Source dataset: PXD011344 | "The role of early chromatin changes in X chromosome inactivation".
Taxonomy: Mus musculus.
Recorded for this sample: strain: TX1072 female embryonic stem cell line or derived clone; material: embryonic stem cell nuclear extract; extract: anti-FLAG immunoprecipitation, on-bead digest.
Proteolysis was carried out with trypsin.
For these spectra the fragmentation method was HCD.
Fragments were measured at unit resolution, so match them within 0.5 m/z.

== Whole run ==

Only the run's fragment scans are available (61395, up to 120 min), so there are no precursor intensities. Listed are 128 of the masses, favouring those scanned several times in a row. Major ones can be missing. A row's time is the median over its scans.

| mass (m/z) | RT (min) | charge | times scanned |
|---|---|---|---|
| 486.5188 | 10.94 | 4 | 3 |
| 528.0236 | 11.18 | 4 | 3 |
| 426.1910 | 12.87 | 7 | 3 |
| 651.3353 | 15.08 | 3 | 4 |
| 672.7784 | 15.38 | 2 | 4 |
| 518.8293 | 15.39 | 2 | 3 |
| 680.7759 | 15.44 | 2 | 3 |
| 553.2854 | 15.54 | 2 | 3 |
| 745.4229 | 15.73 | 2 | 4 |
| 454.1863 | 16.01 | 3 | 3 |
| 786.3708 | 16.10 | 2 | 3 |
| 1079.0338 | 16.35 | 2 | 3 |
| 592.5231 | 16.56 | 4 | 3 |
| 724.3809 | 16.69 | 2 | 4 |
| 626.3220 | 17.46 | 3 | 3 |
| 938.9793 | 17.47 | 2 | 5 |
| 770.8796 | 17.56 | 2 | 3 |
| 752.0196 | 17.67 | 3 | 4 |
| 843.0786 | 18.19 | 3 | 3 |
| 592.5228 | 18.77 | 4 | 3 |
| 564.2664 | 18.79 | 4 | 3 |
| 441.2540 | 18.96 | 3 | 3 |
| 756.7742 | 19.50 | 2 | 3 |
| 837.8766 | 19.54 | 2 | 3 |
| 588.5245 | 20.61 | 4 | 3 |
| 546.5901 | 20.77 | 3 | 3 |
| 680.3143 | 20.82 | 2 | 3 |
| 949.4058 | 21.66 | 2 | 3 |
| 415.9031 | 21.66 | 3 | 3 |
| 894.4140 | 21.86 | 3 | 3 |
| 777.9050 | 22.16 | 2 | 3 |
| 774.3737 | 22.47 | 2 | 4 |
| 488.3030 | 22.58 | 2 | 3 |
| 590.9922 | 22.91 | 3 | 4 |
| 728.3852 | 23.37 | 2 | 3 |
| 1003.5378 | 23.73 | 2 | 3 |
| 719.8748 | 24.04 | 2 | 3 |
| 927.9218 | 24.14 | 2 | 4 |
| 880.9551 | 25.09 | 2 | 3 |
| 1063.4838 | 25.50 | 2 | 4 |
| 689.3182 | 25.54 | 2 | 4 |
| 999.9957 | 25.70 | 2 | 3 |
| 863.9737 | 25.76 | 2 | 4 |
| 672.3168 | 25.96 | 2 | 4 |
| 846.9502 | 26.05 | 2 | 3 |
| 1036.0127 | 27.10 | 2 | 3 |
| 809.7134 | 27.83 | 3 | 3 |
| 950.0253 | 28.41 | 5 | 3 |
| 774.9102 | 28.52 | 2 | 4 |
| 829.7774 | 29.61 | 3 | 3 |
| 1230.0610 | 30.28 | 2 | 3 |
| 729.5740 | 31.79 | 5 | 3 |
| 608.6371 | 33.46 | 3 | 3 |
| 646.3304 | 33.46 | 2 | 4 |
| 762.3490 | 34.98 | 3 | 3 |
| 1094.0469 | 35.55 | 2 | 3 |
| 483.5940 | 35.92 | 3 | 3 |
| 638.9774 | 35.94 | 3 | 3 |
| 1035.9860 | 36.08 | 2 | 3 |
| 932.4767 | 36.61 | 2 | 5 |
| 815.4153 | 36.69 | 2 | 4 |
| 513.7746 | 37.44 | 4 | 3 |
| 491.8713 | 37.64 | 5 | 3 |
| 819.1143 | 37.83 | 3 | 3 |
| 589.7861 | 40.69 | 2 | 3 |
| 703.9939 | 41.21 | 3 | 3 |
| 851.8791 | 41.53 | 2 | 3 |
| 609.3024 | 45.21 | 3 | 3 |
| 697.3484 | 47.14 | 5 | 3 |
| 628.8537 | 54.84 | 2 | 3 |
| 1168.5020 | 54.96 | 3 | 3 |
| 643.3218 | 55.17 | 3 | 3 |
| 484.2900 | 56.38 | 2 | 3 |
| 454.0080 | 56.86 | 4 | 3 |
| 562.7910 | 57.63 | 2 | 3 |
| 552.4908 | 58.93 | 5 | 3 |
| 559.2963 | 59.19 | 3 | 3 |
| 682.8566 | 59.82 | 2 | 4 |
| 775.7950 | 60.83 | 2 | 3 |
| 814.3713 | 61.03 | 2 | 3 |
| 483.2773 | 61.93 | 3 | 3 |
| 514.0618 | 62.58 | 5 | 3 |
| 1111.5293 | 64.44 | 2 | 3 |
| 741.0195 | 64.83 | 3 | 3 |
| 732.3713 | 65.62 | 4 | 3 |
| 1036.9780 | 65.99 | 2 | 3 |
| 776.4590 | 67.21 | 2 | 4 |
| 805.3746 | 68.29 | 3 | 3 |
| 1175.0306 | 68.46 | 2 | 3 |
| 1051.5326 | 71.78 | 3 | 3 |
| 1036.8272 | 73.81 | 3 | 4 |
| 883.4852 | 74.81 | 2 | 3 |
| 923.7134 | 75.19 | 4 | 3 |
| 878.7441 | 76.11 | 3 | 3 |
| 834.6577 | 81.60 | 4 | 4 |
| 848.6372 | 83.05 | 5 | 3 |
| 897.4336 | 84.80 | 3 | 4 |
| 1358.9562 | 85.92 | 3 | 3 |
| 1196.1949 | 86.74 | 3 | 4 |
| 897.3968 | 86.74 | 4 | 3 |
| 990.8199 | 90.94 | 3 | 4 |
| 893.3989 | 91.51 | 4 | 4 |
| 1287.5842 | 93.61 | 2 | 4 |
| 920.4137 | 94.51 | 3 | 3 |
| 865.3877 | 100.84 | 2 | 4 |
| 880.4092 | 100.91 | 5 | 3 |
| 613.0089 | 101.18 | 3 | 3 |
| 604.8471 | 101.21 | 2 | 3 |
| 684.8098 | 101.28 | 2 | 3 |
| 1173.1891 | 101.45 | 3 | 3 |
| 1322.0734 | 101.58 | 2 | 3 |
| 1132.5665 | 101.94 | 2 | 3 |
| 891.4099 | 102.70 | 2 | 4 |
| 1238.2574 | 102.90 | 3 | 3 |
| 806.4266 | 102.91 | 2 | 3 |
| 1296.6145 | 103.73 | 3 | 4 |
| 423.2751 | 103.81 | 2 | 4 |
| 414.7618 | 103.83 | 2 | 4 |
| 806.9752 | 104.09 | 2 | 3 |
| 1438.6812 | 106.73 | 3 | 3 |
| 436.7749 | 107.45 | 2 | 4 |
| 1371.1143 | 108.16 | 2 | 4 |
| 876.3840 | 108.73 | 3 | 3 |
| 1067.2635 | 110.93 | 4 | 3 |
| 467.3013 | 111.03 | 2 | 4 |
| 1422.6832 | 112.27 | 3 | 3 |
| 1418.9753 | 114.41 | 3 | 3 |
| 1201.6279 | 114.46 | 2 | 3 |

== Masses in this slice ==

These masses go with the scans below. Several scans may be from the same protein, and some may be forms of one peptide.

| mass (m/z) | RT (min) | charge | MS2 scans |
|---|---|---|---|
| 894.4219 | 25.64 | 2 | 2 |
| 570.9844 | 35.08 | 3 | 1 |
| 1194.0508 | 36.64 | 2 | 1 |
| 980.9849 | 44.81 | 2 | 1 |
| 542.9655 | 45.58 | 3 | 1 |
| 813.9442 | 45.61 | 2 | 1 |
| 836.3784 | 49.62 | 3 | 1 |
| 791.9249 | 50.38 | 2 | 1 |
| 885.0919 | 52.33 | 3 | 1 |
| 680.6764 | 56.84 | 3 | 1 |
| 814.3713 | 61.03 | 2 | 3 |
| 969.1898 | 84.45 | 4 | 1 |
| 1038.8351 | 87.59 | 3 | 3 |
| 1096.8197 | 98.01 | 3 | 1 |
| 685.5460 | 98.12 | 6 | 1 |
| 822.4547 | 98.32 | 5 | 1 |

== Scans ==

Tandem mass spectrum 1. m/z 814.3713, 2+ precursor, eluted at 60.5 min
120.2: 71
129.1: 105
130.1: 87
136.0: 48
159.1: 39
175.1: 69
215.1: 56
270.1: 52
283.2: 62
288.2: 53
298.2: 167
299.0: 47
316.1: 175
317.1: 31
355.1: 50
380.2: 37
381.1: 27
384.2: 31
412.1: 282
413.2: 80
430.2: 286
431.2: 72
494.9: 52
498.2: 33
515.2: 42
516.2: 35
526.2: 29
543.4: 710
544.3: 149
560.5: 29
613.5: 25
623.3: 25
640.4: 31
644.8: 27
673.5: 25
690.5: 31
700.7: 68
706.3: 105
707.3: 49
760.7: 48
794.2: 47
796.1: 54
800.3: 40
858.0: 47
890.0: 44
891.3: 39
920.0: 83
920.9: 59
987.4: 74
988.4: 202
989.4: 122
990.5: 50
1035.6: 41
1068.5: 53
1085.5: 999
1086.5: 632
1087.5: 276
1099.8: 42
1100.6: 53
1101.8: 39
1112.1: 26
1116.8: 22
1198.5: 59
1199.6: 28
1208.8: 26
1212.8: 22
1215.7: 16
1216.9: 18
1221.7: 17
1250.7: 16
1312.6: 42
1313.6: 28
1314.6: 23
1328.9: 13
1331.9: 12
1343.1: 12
Peptide candidates:
* EWNLPPNAPACMER (99%)
Protein: Methylosome protein WDR77 (Wdr77, Q99J09)
Fragment annotation: y10 at 1085.5; y10++ at 543.4; y10 isotope at 1086.5; b3 at 430.2; b3-H2O at 412.1; y9 at 988.4; b2 at 316.1; b2-H2O at 298.2; y9 isotope at 989.4; y6 at 706.3; b3 isotope at 431.2; y1 at 175.1; y11 at 1198.5; y10-NH3 at 1068.5; a2 at 288.2; y9++ at 494.9; y6 isotope at 707.3; y12 at 1312.6; a4 at 515.2; y8 at 891.3; imm. W at 159.1; b5 at 640.4; b4-NH3 at 526.2; y12 isotope at 1313.6; y11 isotope at 1199.6; b5-NH3 at 623.3

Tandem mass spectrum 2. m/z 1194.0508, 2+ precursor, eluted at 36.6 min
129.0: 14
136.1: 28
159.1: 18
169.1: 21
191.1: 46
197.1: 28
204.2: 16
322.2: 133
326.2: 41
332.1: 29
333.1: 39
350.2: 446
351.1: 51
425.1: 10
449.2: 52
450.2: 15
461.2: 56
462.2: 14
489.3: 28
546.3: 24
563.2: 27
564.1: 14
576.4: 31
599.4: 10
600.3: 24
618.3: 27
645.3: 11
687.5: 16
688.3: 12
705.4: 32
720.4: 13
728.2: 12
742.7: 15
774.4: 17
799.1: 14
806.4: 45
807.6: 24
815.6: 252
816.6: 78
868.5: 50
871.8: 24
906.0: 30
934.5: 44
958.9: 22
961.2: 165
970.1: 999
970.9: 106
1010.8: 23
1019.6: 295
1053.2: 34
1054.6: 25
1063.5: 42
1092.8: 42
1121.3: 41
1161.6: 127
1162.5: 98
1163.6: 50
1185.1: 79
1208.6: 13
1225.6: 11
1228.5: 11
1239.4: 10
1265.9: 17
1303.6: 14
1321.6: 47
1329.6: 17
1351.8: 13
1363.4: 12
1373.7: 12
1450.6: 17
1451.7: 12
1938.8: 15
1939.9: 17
Peptide candidates:
* YWVPVEYEEEEKTEDKEGK (99%)
Protein: Protein flightless-1 homolog (Flii, Q9JJ28)
Fragment annotation: y16++ at 970.1; b2 at 350.2; y17++ at 1019.6; y16-H2O++ at 961.2; a2 at 322.2; p-H2O++ at 1185.1; y4 at 461.2; b3 at 449.2; b2 isotope at 351.1; y11 at 1321.6; y7 at 806.4; y8 at 934.5; y9 at 1063.5; y3 at 333.1; y6 at 705.4; y5 at 576.4; b2-H2O at 332.1; b4 at 546.3; y14++ at 871.8; imm. W at 159.1; b6 at 774.4; y2 at 204.2; b3 isotope at 450.2; y4 isotope at 462.2; y1-H2O at 129.0; y11-H2O at 1303.6; b5 at 645.3

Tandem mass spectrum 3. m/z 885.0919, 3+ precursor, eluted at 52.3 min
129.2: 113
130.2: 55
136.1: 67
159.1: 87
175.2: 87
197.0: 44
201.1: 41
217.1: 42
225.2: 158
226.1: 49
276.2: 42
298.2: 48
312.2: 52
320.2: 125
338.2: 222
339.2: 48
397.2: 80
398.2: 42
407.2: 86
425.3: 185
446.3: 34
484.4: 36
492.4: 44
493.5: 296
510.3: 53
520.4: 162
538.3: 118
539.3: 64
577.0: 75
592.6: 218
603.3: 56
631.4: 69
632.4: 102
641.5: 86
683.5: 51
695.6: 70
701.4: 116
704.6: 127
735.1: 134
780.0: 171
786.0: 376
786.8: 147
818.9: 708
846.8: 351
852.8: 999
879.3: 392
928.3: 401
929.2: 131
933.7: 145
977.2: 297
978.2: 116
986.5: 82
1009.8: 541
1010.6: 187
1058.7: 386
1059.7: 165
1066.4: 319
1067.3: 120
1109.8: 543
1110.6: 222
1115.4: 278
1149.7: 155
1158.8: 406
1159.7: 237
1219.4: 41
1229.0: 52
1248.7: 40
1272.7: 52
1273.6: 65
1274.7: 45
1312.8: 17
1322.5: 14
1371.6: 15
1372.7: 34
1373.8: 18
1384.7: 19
Peptide candidates:
* ISHSLYSGIEGLDES(ph)PTRNAALSR (95%)
Protein: Partitioning defective 3 homolog (Pard3, Q99NH2)
Fragment annotation: p-H3PO4+++ at 852.8; y22+++ at 818.9; y21-H3PO4++ at 1109.8; y19-H3PO4++ at 1009.8; y21++ at 1158.8; y18-H3PO4++ at 928.3; p-H2O+++ at 879.3; y19++ at 1058.7; b15-H3PO4++ at 786.0; y20-H3PO4++ at 1066.4; y18++ at 977.2; y9++ at 493.5; y20++ at 1115.4; b3 at 338.2; y11-H3PO4++ at 592.6; b4 at 425.3; b5-H2O at 520.4; y21-H2O++ at 1149.7; y17++ at 933.7; y14-H3PO4++ at 735.1; b3-H2O at 320.2; b5 at 538.3; b6 at 701.4; y1 at 175.2; y11++ at 641.5; b4-H2O at 407.2; a4 at 397.2; y10++ at 577.0; y6 at 631.4; imm. Y at 136.1; a5 at 510.3; b6-H2O at 683.5; b2 at 201.1; y4 at 446.3; b13 at 1372.7; b13 isotope at 1373.8

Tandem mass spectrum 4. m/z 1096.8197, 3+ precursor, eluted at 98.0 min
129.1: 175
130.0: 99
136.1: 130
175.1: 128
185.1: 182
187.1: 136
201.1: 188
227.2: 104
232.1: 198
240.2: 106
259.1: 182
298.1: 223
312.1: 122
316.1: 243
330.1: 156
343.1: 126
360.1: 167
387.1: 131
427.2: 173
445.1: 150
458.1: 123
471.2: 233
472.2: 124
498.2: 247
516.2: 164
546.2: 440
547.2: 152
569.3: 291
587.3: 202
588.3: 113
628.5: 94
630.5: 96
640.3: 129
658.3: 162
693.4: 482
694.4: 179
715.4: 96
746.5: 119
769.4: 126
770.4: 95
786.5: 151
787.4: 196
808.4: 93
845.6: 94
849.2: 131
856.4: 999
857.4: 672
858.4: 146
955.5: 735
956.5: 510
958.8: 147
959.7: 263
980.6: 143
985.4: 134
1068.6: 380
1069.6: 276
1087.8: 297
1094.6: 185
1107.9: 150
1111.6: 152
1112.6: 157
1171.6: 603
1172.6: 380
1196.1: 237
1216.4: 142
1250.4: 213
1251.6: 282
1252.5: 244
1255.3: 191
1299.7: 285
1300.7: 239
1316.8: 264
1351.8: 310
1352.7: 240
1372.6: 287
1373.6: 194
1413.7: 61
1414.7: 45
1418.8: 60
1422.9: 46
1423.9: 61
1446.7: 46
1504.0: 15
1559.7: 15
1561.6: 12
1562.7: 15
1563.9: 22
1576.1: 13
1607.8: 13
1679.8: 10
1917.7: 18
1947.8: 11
Peptide candidates:
* EGEEAAAEAEEKQPEEDFQCIVYFWQGR (99%)
Protein: Protein flightless-1 homolog (Flii, Q9JJ28)
Fragment annotation: y6 at 856.4; y7 at 955.5; y6 isotope at 857.4; y9 at 1171.6; y7 isotope at 956.5; y5 at 693.4; y4 at 546.2; y8 at 1068.6; y9 isotope at 1172.6; y22++ at 1351.8; b6-H2O at 569.3; b13 at 1372.6; y10 at 1299.7; y20++ at 1251.6; y8 isotope at 1069.6; b5-H2O at 498.2; b3 at 316.1; y10 isotope at 1300.7; b3-H2O at 298.1; b6 at 587.3; y2 at 232.1; b8 at 787.4; b13 isotope at 1373.6; y5 isotope at 694.4; b4-H2O at 427.2; y3 at 360.1; b5 at 516.2; b7 at 658.3; y4 isotope at 547.2; b4 at 445.1; b2 at 187.1; imm. Y at 136.1; b7-H2O at 640.3; y1 at 175.1; b8-H2O at 769.4; y3-NH3 at 343.1; y24-H2O++ at 1413.7; y11 at 1446.7; y24++ at 1422.9; y12 at 1561.6

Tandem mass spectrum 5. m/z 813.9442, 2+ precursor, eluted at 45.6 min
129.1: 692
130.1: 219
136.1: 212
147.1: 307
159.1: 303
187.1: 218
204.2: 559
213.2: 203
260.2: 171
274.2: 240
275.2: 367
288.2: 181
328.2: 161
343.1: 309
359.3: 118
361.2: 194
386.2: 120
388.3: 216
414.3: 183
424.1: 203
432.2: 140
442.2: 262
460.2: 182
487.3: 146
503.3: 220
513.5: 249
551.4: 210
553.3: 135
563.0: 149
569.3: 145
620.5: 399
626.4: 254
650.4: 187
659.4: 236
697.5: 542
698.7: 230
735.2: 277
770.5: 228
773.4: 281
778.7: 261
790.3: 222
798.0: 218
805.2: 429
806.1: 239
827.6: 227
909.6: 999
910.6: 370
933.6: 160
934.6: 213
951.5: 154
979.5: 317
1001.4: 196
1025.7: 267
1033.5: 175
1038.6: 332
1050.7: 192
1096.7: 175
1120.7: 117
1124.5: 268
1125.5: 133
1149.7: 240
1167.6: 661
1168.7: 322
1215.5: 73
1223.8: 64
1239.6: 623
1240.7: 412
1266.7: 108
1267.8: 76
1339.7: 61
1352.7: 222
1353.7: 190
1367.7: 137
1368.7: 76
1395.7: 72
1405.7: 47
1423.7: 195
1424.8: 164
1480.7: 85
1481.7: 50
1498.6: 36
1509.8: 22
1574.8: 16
Peptide candidates:
* AGDRLIEVNGVDLAGK (99%)
Protein: Partitioning defective 3 homolog (Pard3, Q99NH2)
Fragment annotation: b2 at 129.1; b12 at 1239.6; y2 at 204.2; p-H2O++ at 805.2; b12 isotope at 1240.7; b12++ at 620.5; y3 at 275.2; y1 at 147.1; y8 at 773.4; b11 at 1124.5; b10 at 1025.7; y15++ at 778.7; b6 at 626.4; b10++ or b5 at 513.5; y7 at 659.4; b13 at 1352.7; y5 at 503.3; y2-NH3 at 187.1; y4 at 388.3; b14 at 1423.7; b13 isotope at 1353.7; y11-H2O or a11 at 1096.7; b14 isotope at 1424.8; b9-NH3 at 951.5; b11++ at 563.0; b11 isotope at 1125.5; b15 at 1480.7; a14 at 1395.7; b15 isotope at 1481.7; b14-H2O at 1405.7

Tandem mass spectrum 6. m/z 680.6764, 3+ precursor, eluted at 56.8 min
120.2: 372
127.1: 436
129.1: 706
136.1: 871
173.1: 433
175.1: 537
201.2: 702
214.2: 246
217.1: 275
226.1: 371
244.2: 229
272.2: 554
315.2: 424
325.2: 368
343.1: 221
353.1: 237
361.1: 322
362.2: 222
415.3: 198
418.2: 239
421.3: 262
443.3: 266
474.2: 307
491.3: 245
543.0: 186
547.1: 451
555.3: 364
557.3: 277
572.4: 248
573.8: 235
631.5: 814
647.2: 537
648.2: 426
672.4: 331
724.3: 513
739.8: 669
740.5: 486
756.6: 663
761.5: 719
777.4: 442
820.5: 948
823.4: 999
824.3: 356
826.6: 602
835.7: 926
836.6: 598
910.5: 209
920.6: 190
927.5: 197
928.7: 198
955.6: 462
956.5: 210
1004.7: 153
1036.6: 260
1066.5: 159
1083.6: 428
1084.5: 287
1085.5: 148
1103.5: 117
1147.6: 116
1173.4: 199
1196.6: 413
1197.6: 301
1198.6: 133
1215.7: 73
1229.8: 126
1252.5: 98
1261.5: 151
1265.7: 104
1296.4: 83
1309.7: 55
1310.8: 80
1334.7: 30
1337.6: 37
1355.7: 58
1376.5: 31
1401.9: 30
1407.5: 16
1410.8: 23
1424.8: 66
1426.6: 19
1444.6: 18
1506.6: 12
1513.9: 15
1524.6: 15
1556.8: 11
Peptide candidates:
* EAAVSASDILQESAIHCPAK (99%)
Protein: Protein CUSTOS (Custos, Q3UY34)
Fragment annotation: y16++ at 835.7; y1-H2O at 129.1; b2 at 201.2; y14++ at 756.6; y8 at 826.6; b3 at 272.2; y9 at 955.6; a2 at 173.1; y10 at 1083.6; y3 at 315.2; y11 at 1196.6; y5 at 555.3; y11 isotope at 1197.6; y10 isotope at 1084.5; y4 at 418.2; a3 at 244.2; y9 isotope at 956.5; y18++ at 920.6; y13 at 1424.8; b14-NH3 at 1355.7; y12 at 1309.7

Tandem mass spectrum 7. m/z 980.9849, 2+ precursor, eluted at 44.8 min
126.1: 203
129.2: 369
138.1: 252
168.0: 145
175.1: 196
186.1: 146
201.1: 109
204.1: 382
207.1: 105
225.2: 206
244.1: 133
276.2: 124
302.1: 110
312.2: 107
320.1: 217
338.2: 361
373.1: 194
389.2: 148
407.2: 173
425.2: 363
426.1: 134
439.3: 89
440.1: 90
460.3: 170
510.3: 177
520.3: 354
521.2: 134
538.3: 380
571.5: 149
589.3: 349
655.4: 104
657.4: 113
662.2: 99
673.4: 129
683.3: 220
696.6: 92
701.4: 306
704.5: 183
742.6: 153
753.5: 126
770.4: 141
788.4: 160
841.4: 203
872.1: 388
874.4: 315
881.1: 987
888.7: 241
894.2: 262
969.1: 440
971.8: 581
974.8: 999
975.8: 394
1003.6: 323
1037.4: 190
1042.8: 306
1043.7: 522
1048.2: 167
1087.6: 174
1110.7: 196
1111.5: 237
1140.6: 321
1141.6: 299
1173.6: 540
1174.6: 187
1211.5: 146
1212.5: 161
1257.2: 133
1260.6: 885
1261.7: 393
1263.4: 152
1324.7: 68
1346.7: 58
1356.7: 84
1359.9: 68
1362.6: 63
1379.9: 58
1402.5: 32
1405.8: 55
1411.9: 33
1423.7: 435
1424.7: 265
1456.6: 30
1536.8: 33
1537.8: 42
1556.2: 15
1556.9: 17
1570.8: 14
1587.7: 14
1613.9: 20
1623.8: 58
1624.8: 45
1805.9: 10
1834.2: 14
Against scan 3, the neutral mass is about 692.30 Da lighter. Shared peaks include that scan's b2, b3, b4, b5, b6 and y1.
Peptide candidates:
* ISHSLYSGIEGLDESPTR (99%)
Protein: Partitioning defective 3 homolog (Pard3, Q99NH2)
Fragment annotation: y16++ at 881.1; y12 at 1260.6; p-H2O++ at 971.8; y11 at 1173.6; y13 at 1423.7; y12 isotope at 1261.7; y16-H2O++ at 872.1; b5 at 538.3; b4 at 425.2; b3 at 338.2; b5-H2O at 520.3; y5 at 589.3; y9 at 1003.6; y8 at 874.4; b6 at 701.4; y13 isotope at 1424.7; b6-H2O at 683.3; b3-H2O at 320.1; y1 at 175.1; y3 at 373.1; y11 isotope at 1174.6; a5 at 510.3; b10 at 1087.6; b4-H2O at 407.2; y4 at 460.3; b7 at 788.4; b7-H2O at 770.4; b5-H2O isotope at 521.2; b4 isotope at 426.1; a6 at 673.4; y2 at 276.2; b2 at 201.1; y15 at 1623.8; y13-H2O at 1405.8; y15 isotope at 1624.8; y14 at 1536.8; b15-H2O at 1570.8

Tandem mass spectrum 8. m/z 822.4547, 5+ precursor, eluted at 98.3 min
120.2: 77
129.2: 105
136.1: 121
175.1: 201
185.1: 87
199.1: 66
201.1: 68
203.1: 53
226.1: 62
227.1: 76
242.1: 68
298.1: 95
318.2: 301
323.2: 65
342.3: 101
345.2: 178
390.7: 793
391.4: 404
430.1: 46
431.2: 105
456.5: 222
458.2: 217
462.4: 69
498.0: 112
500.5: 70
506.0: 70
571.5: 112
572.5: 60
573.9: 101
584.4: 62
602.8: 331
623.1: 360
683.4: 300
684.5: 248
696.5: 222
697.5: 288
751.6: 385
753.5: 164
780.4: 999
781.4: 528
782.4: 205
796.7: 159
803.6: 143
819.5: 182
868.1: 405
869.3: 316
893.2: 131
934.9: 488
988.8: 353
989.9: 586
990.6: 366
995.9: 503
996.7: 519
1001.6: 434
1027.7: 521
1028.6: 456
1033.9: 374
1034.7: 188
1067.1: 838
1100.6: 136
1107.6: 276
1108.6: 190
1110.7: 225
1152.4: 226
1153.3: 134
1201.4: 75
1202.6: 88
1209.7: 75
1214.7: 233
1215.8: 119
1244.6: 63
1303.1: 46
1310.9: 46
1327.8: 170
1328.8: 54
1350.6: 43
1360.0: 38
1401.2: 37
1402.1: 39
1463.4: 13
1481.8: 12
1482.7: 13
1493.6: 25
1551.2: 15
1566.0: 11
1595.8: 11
Peptide candidates:
* NRLVTLPEAIHFLTEIQVLDVRENPSLVMPPKPADR (99%)
Protein: Protein flightless-1 homolog (Flii, Q9JJ28)
Fragment annotation: y7 at 780.4; y19++ at 1067.1; y7++ at 390.7; y7 isotope at 781.4; b24+++ at 934.9; y26+++ at 1001.6; b15++ at 868.1; b27+++ at 1033.9; b11++ at 623.1; b17++ at 988.8; y6 at 683.4; b6 at 697.5; b10 at 1107.6; b20++ at 1152.4; b29+++ at 1110.7; b12++ at 696.5; y8++ at 456.5; y4 at 458.2; y1 at 175.1; b10 isotope at 1108.6; b14++ at 803.6; b2++ at 136.1; b9++ at 498.0; y6++ at 342.3; imm. F at 120.2; y32+++ at 1209.7; y9++ at 506.0; b8++ at 462.4; b4++ at 242.1; b5 at 584.4; y23++ at 1303.1; b24++ at 1401.2; b26++ at 1493.6

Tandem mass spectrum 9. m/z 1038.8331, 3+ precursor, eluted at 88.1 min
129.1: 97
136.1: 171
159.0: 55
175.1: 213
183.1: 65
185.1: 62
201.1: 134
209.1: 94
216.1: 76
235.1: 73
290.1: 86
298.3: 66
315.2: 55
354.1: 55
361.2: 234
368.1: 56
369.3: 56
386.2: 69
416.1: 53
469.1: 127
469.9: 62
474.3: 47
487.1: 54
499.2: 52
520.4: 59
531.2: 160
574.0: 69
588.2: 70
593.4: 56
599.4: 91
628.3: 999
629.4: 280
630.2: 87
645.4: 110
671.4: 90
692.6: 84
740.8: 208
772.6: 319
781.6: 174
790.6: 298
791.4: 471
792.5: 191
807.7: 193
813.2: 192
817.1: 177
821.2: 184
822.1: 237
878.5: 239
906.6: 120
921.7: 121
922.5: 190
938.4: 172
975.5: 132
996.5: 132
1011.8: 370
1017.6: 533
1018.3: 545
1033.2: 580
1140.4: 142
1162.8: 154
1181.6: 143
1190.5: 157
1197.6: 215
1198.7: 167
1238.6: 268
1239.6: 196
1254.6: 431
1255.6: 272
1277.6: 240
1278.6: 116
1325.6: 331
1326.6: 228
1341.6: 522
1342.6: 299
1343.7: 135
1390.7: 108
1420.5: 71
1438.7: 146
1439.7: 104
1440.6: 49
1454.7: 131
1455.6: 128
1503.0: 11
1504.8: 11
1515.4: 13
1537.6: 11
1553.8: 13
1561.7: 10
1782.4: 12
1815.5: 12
Peptide candidates: unidentified

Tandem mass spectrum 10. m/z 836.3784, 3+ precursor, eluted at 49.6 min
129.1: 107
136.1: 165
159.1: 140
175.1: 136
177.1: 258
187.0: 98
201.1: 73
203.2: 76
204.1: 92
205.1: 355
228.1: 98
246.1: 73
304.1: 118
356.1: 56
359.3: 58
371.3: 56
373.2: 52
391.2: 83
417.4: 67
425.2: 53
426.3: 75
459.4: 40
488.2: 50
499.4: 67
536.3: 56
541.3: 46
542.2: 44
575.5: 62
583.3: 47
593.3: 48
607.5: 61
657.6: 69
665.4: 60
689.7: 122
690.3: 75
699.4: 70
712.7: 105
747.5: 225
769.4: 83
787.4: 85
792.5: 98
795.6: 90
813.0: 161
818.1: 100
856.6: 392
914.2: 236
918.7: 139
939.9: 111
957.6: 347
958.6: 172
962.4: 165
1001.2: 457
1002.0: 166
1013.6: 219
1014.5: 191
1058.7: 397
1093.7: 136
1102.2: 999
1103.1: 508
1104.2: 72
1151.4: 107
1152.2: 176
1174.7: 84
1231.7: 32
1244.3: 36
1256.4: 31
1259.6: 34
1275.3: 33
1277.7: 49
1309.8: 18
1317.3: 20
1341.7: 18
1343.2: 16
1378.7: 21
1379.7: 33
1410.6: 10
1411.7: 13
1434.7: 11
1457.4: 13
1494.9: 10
Peptide candidates:
* GFVSDSSDSMDTGAGSIREAGGAFGK isolated at M+1 (99%)
Protein: ATPase inhibitor, mitochondrial (Atp5if1, O35143)
Fragment annotation: y23++ at 1102.2; y21++ at 1001.2; y22++ at 1058.7; y18++ at 856.6; b2 at 205.1; y20++ at 957.6; a2 at 177.1; y19++ at 914.2; y16++ at 747.5; b10 at 1013.6; b24++ at 1152.2; y17++ at 813.0; y15++ at 689.7; b3 at 304.1; y1-H2O at 129.1; y24++ at 1151.4; b2-H2O or y2-NH3 at 187.0; y2 at 204.1; b4 at 391.2; y7 at 607.5; y6 at 536.3; b4-H2O at 373.2; b5-H2O at 488.2; y14 at 1277.7; b6 at 593.3; y14-H2O at 1259.6; y15 at 1378.7

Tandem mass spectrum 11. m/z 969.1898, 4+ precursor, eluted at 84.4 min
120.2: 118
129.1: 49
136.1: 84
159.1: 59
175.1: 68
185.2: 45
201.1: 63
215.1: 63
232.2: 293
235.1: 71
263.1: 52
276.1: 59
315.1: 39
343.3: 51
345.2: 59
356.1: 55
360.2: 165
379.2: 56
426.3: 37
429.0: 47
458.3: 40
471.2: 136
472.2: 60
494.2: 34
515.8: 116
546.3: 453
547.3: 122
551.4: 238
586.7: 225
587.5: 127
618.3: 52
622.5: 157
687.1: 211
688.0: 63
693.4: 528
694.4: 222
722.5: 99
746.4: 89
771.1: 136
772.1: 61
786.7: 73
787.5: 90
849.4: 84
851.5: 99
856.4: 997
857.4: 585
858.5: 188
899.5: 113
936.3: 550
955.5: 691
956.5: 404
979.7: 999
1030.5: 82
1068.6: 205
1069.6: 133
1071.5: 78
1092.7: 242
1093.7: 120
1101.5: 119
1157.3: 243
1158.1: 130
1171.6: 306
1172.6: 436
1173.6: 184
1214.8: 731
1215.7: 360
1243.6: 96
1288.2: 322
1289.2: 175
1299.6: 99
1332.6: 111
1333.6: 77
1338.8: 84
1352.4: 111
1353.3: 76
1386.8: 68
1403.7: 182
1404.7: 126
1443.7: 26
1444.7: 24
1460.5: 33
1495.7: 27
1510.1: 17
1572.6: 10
Relative to scan 4, this peptide measures about 585.29 Da heavier. Shared peaks include that scan's y3, y4, y5, y6, y7, y8, y9 and y10. Shifted by that mass: that scan's b4 to 1030.5 (b10 here), b5 to 1101.5 (b11 here), b7 to 1243.6 (b13 here).
Peptide candidates:
* ASAEAREGEEAAAEAEEKQPEEDFQCIVYFWQGR (99%)
Protein: Protein flightless-1 homolog (Flii, Q9JJ28)
Fragment annotation: b19++ at 979.7; y6 at 856.4; b23++ at 1214.8; y7 at 955.5; y6 isotope at 857.4; b26+++ at 936.3; y5 at 693.4; y4 at 546.3; b12 or y30+++ at 1172.6; y7 isotope at 956.5; b24++ at 1288.2; y9 at 1171.6; y2 at 232.2; b22++ at 1157.3; b21++ at 1092.7; b11++ at 551.4; b12++ or y9++ at 586.7; y5 isotope at 694.4; b14++ at 687.1; y8 at 1068.6; b26++ at 1403.7; y3 at 360.2; b13++ at 622.5; y8 isotope at 1069.6; y4 isotope at 547.3; b11 at 1101.5; imm. F at 120.2; b10++ at 515.8; b25++ at 1352.4; b17++ at 851.5; b15++ at 722.5; y10 at 1299.6; b13 at 1243.6; imm. Y at 136.1; b10 at 1030.5; y1 at 175.1; y2-NH3 at 215.1; y3-NH3 at 343.3; y6++ at 429.0; b15 at 1443.7; b15 isotope at 1444.7; b16 at 1572.6

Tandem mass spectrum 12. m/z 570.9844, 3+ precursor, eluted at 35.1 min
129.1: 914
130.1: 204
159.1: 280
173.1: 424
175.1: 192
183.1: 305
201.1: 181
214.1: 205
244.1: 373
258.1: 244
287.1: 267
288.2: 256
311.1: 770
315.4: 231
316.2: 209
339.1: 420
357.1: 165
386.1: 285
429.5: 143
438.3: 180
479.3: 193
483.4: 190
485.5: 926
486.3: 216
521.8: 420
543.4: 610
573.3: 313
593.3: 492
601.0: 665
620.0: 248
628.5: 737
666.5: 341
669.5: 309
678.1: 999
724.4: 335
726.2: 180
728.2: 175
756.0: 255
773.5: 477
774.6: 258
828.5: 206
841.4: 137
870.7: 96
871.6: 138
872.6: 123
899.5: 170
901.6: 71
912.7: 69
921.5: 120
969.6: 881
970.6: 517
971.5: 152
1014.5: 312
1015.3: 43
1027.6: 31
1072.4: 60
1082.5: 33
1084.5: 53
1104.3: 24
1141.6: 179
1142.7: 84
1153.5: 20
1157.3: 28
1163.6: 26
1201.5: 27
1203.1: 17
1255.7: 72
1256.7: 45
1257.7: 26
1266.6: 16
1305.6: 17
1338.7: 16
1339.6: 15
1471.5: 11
Peptide candidates:
* EAGVVNGDPVSLGIQKK (99%)
Protein: Protein CUSTOS (Custos, Q3UY34)
Fragment annotation: y13++ at 678.1; y9++ at 485.5; y1-H2O at 129.1; y9 at 969.6; y12++ at 628.5; y9 isotope at 970.6; y7 at 773.5; a2 at 173.1; b4-H2O at 339.1; y5 at 573.3; b2-H2O at 183.1; y3-NH3 at 386.1; y5++ at 287.1; y7 isotope at 774.6; y15++ at 756.0; b3 at 258.1; b2 at 201.1; b5-H2O at 438.3; y11 at 1141.6; b4 at 357.1; y11 isotope at 1142.7; y12 at 1255.7; y10 at 1084.5; y12 isotope at 1256.7

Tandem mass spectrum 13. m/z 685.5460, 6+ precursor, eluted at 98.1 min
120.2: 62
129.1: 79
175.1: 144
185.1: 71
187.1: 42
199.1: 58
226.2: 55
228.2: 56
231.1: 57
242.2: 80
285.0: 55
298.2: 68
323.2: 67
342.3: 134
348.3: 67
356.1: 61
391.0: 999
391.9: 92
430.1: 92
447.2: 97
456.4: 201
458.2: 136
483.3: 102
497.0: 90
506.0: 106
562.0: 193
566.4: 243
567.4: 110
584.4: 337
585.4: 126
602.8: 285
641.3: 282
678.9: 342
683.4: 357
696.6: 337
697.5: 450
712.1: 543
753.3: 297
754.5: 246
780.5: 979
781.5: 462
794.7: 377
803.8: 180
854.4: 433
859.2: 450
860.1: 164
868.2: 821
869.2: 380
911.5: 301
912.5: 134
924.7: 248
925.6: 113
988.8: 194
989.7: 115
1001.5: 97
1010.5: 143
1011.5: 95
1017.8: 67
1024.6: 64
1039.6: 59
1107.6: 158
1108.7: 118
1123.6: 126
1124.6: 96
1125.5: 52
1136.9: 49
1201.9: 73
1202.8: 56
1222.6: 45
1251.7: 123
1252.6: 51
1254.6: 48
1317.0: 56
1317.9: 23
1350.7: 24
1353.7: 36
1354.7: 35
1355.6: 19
Same neutral mass as scan 8, in a different charge state and at about the same time. Recurring here: that scan's y4, y6, y6++, y7, y7++, y8++, y9++ and y26+++.
Peptide candidates:
* NRLVTLPEAIHFLTEIQVLDVRENPSLVMPPKPADR (99%)
Protein: Protein flightless-1 homolog (Flii, Q9JJ28)
Fragment annotation: y7++ at 391.0; y7 at 780.5; b15++ at 868.2; y19+++ at 712.1; y7 isotope at 781.5; b6 at 697.5; b7 or b14-H2O++ at 794.7; y6 at 683.4; y18+++ at 678.9; b5 at 584.4; b12++ at 696.6; y8 at 911.5; b13++ at 753.3; b16++ at 924.7; b5-H2O at 566.4; y8++ at 456.4; b17++ at 988.8; b14++ at 803.8; b10 at 1107.6; y1 at 175.1; y9 at 1010.5; y4 at 458.2; y8 isotope at 912.5; y6++ at 342.3; y10 at 1123.6; b5 isotope at 585.4; b10 isotope at 1108.7; b5-H2O isotope at 567.4; y9++ at 506.0; b4 at 483.3; y26+++ at 1001.5; y10 isotope at 1124.6; y9 isotope at 1011.5; b4++ at 242.2; b21++ at 1201.9; y18++ at 1017.8; imm. F at 120.2

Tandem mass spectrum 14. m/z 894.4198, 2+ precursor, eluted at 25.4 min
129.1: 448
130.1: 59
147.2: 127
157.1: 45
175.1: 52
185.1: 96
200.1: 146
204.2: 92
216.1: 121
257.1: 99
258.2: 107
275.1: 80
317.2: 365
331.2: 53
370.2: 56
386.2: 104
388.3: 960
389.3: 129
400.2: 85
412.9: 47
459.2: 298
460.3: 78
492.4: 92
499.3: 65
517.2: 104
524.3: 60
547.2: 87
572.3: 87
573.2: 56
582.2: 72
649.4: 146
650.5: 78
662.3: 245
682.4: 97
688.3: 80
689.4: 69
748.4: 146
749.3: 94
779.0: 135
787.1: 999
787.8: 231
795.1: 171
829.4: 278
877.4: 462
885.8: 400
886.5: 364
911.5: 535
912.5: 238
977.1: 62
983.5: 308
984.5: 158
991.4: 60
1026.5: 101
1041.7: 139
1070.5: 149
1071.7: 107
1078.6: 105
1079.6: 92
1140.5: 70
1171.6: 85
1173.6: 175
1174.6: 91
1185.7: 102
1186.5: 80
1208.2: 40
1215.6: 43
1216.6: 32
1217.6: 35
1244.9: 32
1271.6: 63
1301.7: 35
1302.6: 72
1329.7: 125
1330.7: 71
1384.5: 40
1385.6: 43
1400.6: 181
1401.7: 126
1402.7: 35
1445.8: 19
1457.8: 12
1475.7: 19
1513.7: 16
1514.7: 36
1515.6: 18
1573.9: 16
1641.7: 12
Peptide candidates:
* AQMQNHSLEMTLEQK (90%)
Protein: Transforming acidic coiled-coil-containing protein 3 (Tacc3, Q9JJ11)
Fragment annotation: y1-H2O at 129.1; p-H2O++ at 885.8; b4 at 459.2; y13++ at 795.1; b2 at 200.1; y1 at 147.2; y11 at 1329.7; y2-NH3 at 258.2; y9 at 1078.6; y3-H2O at 386.2; y4 at 517.2; y2-H2O at 257.1; a6 at 682.4; y2 at 275.1; b4 isotope at 460.3; y11 isotope at 1330.7; y4-H2O at 499.3; b11 at 1271.6; y8 at 991.4; b3 at 331.2; y10 at 1215.6; b12 isotope at 1385.6; b12 at 1384.5; y10 isotope at 1216.6; b13 at 1513.7; y12 at 1457.8; b14 at 1641.7

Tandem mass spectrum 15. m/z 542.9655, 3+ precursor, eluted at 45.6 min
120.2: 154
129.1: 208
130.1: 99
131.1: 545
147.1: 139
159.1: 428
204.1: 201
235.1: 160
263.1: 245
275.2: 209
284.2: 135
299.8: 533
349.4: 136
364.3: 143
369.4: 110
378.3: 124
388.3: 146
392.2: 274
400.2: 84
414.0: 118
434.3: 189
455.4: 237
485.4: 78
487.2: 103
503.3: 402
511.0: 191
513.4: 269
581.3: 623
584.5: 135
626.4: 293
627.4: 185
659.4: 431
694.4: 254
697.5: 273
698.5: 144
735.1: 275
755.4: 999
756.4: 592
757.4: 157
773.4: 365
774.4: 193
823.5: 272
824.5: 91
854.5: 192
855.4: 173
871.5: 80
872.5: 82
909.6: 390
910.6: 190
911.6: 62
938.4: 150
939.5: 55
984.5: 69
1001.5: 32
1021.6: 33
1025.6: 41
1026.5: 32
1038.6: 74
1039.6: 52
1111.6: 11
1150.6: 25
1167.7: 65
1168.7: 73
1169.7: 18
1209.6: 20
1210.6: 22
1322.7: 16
The same neutral mass as scan 5, at another charge and at about the same time. Shared peaks include scan 5's b10, y1, y2, y3, y4, y5, y7 and y8.
Peptide candidates:
* AGDRLIEVNGVDLAGK (99%)
Protein: Partitioning defective 3 homolog (Pard3, Q99NH2)
Fragment annotation: b7 at 755.4; b7 isotope at 756.4; y7 at 659.4; y5 at 503.3; y8 at 773.4; b6 at 626.4; b5 or b10++ at 513.4; y3 at 275.2; b2 at 129.1; y2 at 204.1; y8 isotope at 774.4; b8 at 854.5; y4 at 388.3; y1 at 147.1; b7++ or y8-H2O++ at 378.3; b4 at 400.2; y9 at 872.5; y10-NH3 at 984.5; b10 at 1025.6; b10 isotope at 1026.5; y10 at 1001.5

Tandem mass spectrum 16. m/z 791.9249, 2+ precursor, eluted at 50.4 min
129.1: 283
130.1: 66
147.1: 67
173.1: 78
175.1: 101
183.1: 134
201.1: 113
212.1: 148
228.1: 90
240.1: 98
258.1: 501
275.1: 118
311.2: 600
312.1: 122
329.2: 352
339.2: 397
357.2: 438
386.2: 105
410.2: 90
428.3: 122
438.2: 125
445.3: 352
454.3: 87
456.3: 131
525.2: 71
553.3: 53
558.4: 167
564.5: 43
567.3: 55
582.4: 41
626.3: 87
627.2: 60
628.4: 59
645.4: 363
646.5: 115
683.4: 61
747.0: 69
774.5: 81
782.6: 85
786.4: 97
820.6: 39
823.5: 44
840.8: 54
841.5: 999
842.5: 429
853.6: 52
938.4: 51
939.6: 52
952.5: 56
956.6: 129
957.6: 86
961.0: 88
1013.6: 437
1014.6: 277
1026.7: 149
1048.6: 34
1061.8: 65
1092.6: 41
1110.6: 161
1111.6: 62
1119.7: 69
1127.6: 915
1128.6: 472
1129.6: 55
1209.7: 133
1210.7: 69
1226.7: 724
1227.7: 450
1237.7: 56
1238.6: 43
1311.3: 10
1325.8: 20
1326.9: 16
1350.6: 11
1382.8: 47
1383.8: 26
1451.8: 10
Relative to scan 12, the neutral mass is about 128.10 Da lighter. Shared peaks include that scan's b2, b3 and b4. Shifted by that mass: scan 12's y5 to 445.3 (y4 here), y7 to 645.4 (y6 here), y9 to 841.5 (y8 here), y10 to 956.6 (y9 here), y11 to 1013.6 (y10 here).
Peptide candidates:
* EAGVVNGDPVSLGIQK (99%)
Protein: Protein CUSTOS (Custos, Q3UY34)
Fragment annotation: y8 at 841.5; y11 at 1127.6; y12 at 1226.7; b3 at 258.1; y11 isotope at 1128.6; y12 isotope at 1227.7; b4 at 357.2; y10 at 1013.6; y8 isotope at 842.5; b4-H2O at 339.2; y6 at 645.4; a4 at 329.2; y4 at 445.3; y1-H2O at 129.1; y10 isotope at 1014.6; y5 at 558.4; y11-NH3 or a12 at 1110.6; b2-H2O at 183.1; y12-NH3 at 1209.7; b5 at 456.3; y9 at 956.6; b5-H2O at 438.2; a5 or y4-NH3 at 428.3; y2 at 275.1; y6 isotope at 646.5; b2 at 201.1; b3-H2O at 240.1; y9 isotope at 957.6; a2 at 173.1; y12-NH3 isotope at 1210.7; y1 at 147.1; b6-NH3 at 553.3; y9-NH3 at 939.6; b10 at 938.4; y14 at 1382.8; y8-H2O at 823.5; y11++ at 564.5; y14 isotope at 1383.8; y13 at 1325.8; y13 isotope at 1326.9

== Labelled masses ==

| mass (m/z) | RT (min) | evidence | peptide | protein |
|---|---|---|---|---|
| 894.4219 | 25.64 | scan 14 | AQMQNHSLEMTLEQK | Tacc3 |
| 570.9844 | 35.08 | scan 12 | EAGVVNGDPVSLGIQKK | Custos |
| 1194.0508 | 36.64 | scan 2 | YWVPVEYEEEEKTEDKEGK | Flii |
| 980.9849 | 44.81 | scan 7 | ISHSLYSGIEGLDESPTR | Pard3 |
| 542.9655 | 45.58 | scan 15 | AGDRLIEVNGVDLAGK | Pard3 |
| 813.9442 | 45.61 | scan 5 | AGDRLIEVNGVDLAGK | Pard3 |
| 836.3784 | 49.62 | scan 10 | GFVSDSSDSMDTGAGSIREAGGAFGK isolated at M+1 | Atp5if1 |
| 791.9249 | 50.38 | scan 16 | EAGVVNGDPVSLGIQK | Custos |
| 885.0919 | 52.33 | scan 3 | ISHSLYSGIEGLDES(ph)PTRNAALSR | Pard3 |
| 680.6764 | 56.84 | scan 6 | EAAVSASDILQESAIHCPAK | Custos |
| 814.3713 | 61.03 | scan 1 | EWNLPPNAPACMER | Wdr77 |
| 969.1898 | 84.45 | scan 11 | ASAEAREGEEAAAEAEEKQPEEDFQCIVYFWQGR | Flii |
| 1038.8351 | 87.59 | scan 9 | unknown | - |
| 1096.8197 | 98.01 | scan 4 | EGEEAAAEAEEKQPEEDFQCIVYFWQGR | Flii |
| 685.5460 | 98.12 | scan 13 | NRLVTLPEAIHFLTEIQVLDVRENPSLVMPPKPADR | Flii |
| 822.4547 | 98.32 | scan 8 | NRLVTLPEAIHFLTEIQVLDVRENPSLVMPPKPADR | Flii |

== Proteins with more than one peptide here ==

- Scans 2, 4, 8, 11 and 13: 4 peptides of Protein flightless-1 homolog (Flii, Q9JJ28). These scans cover residues 350-385 and 940-992 of its 1271 residues.
- Scans 3, 5, 7 and 15: 3 peptides of Partitioning defective 3 homolog (Pard3, Q99NH2). These scans cover residues 507-522 and 714-737 of its 1333 residues.
- Scans 6, 12 and 16: 3 peptides of Protein CUSTOS (Custos, Q3UY34). These scans cover residues 164-183 and 214-230 of its 256 residues.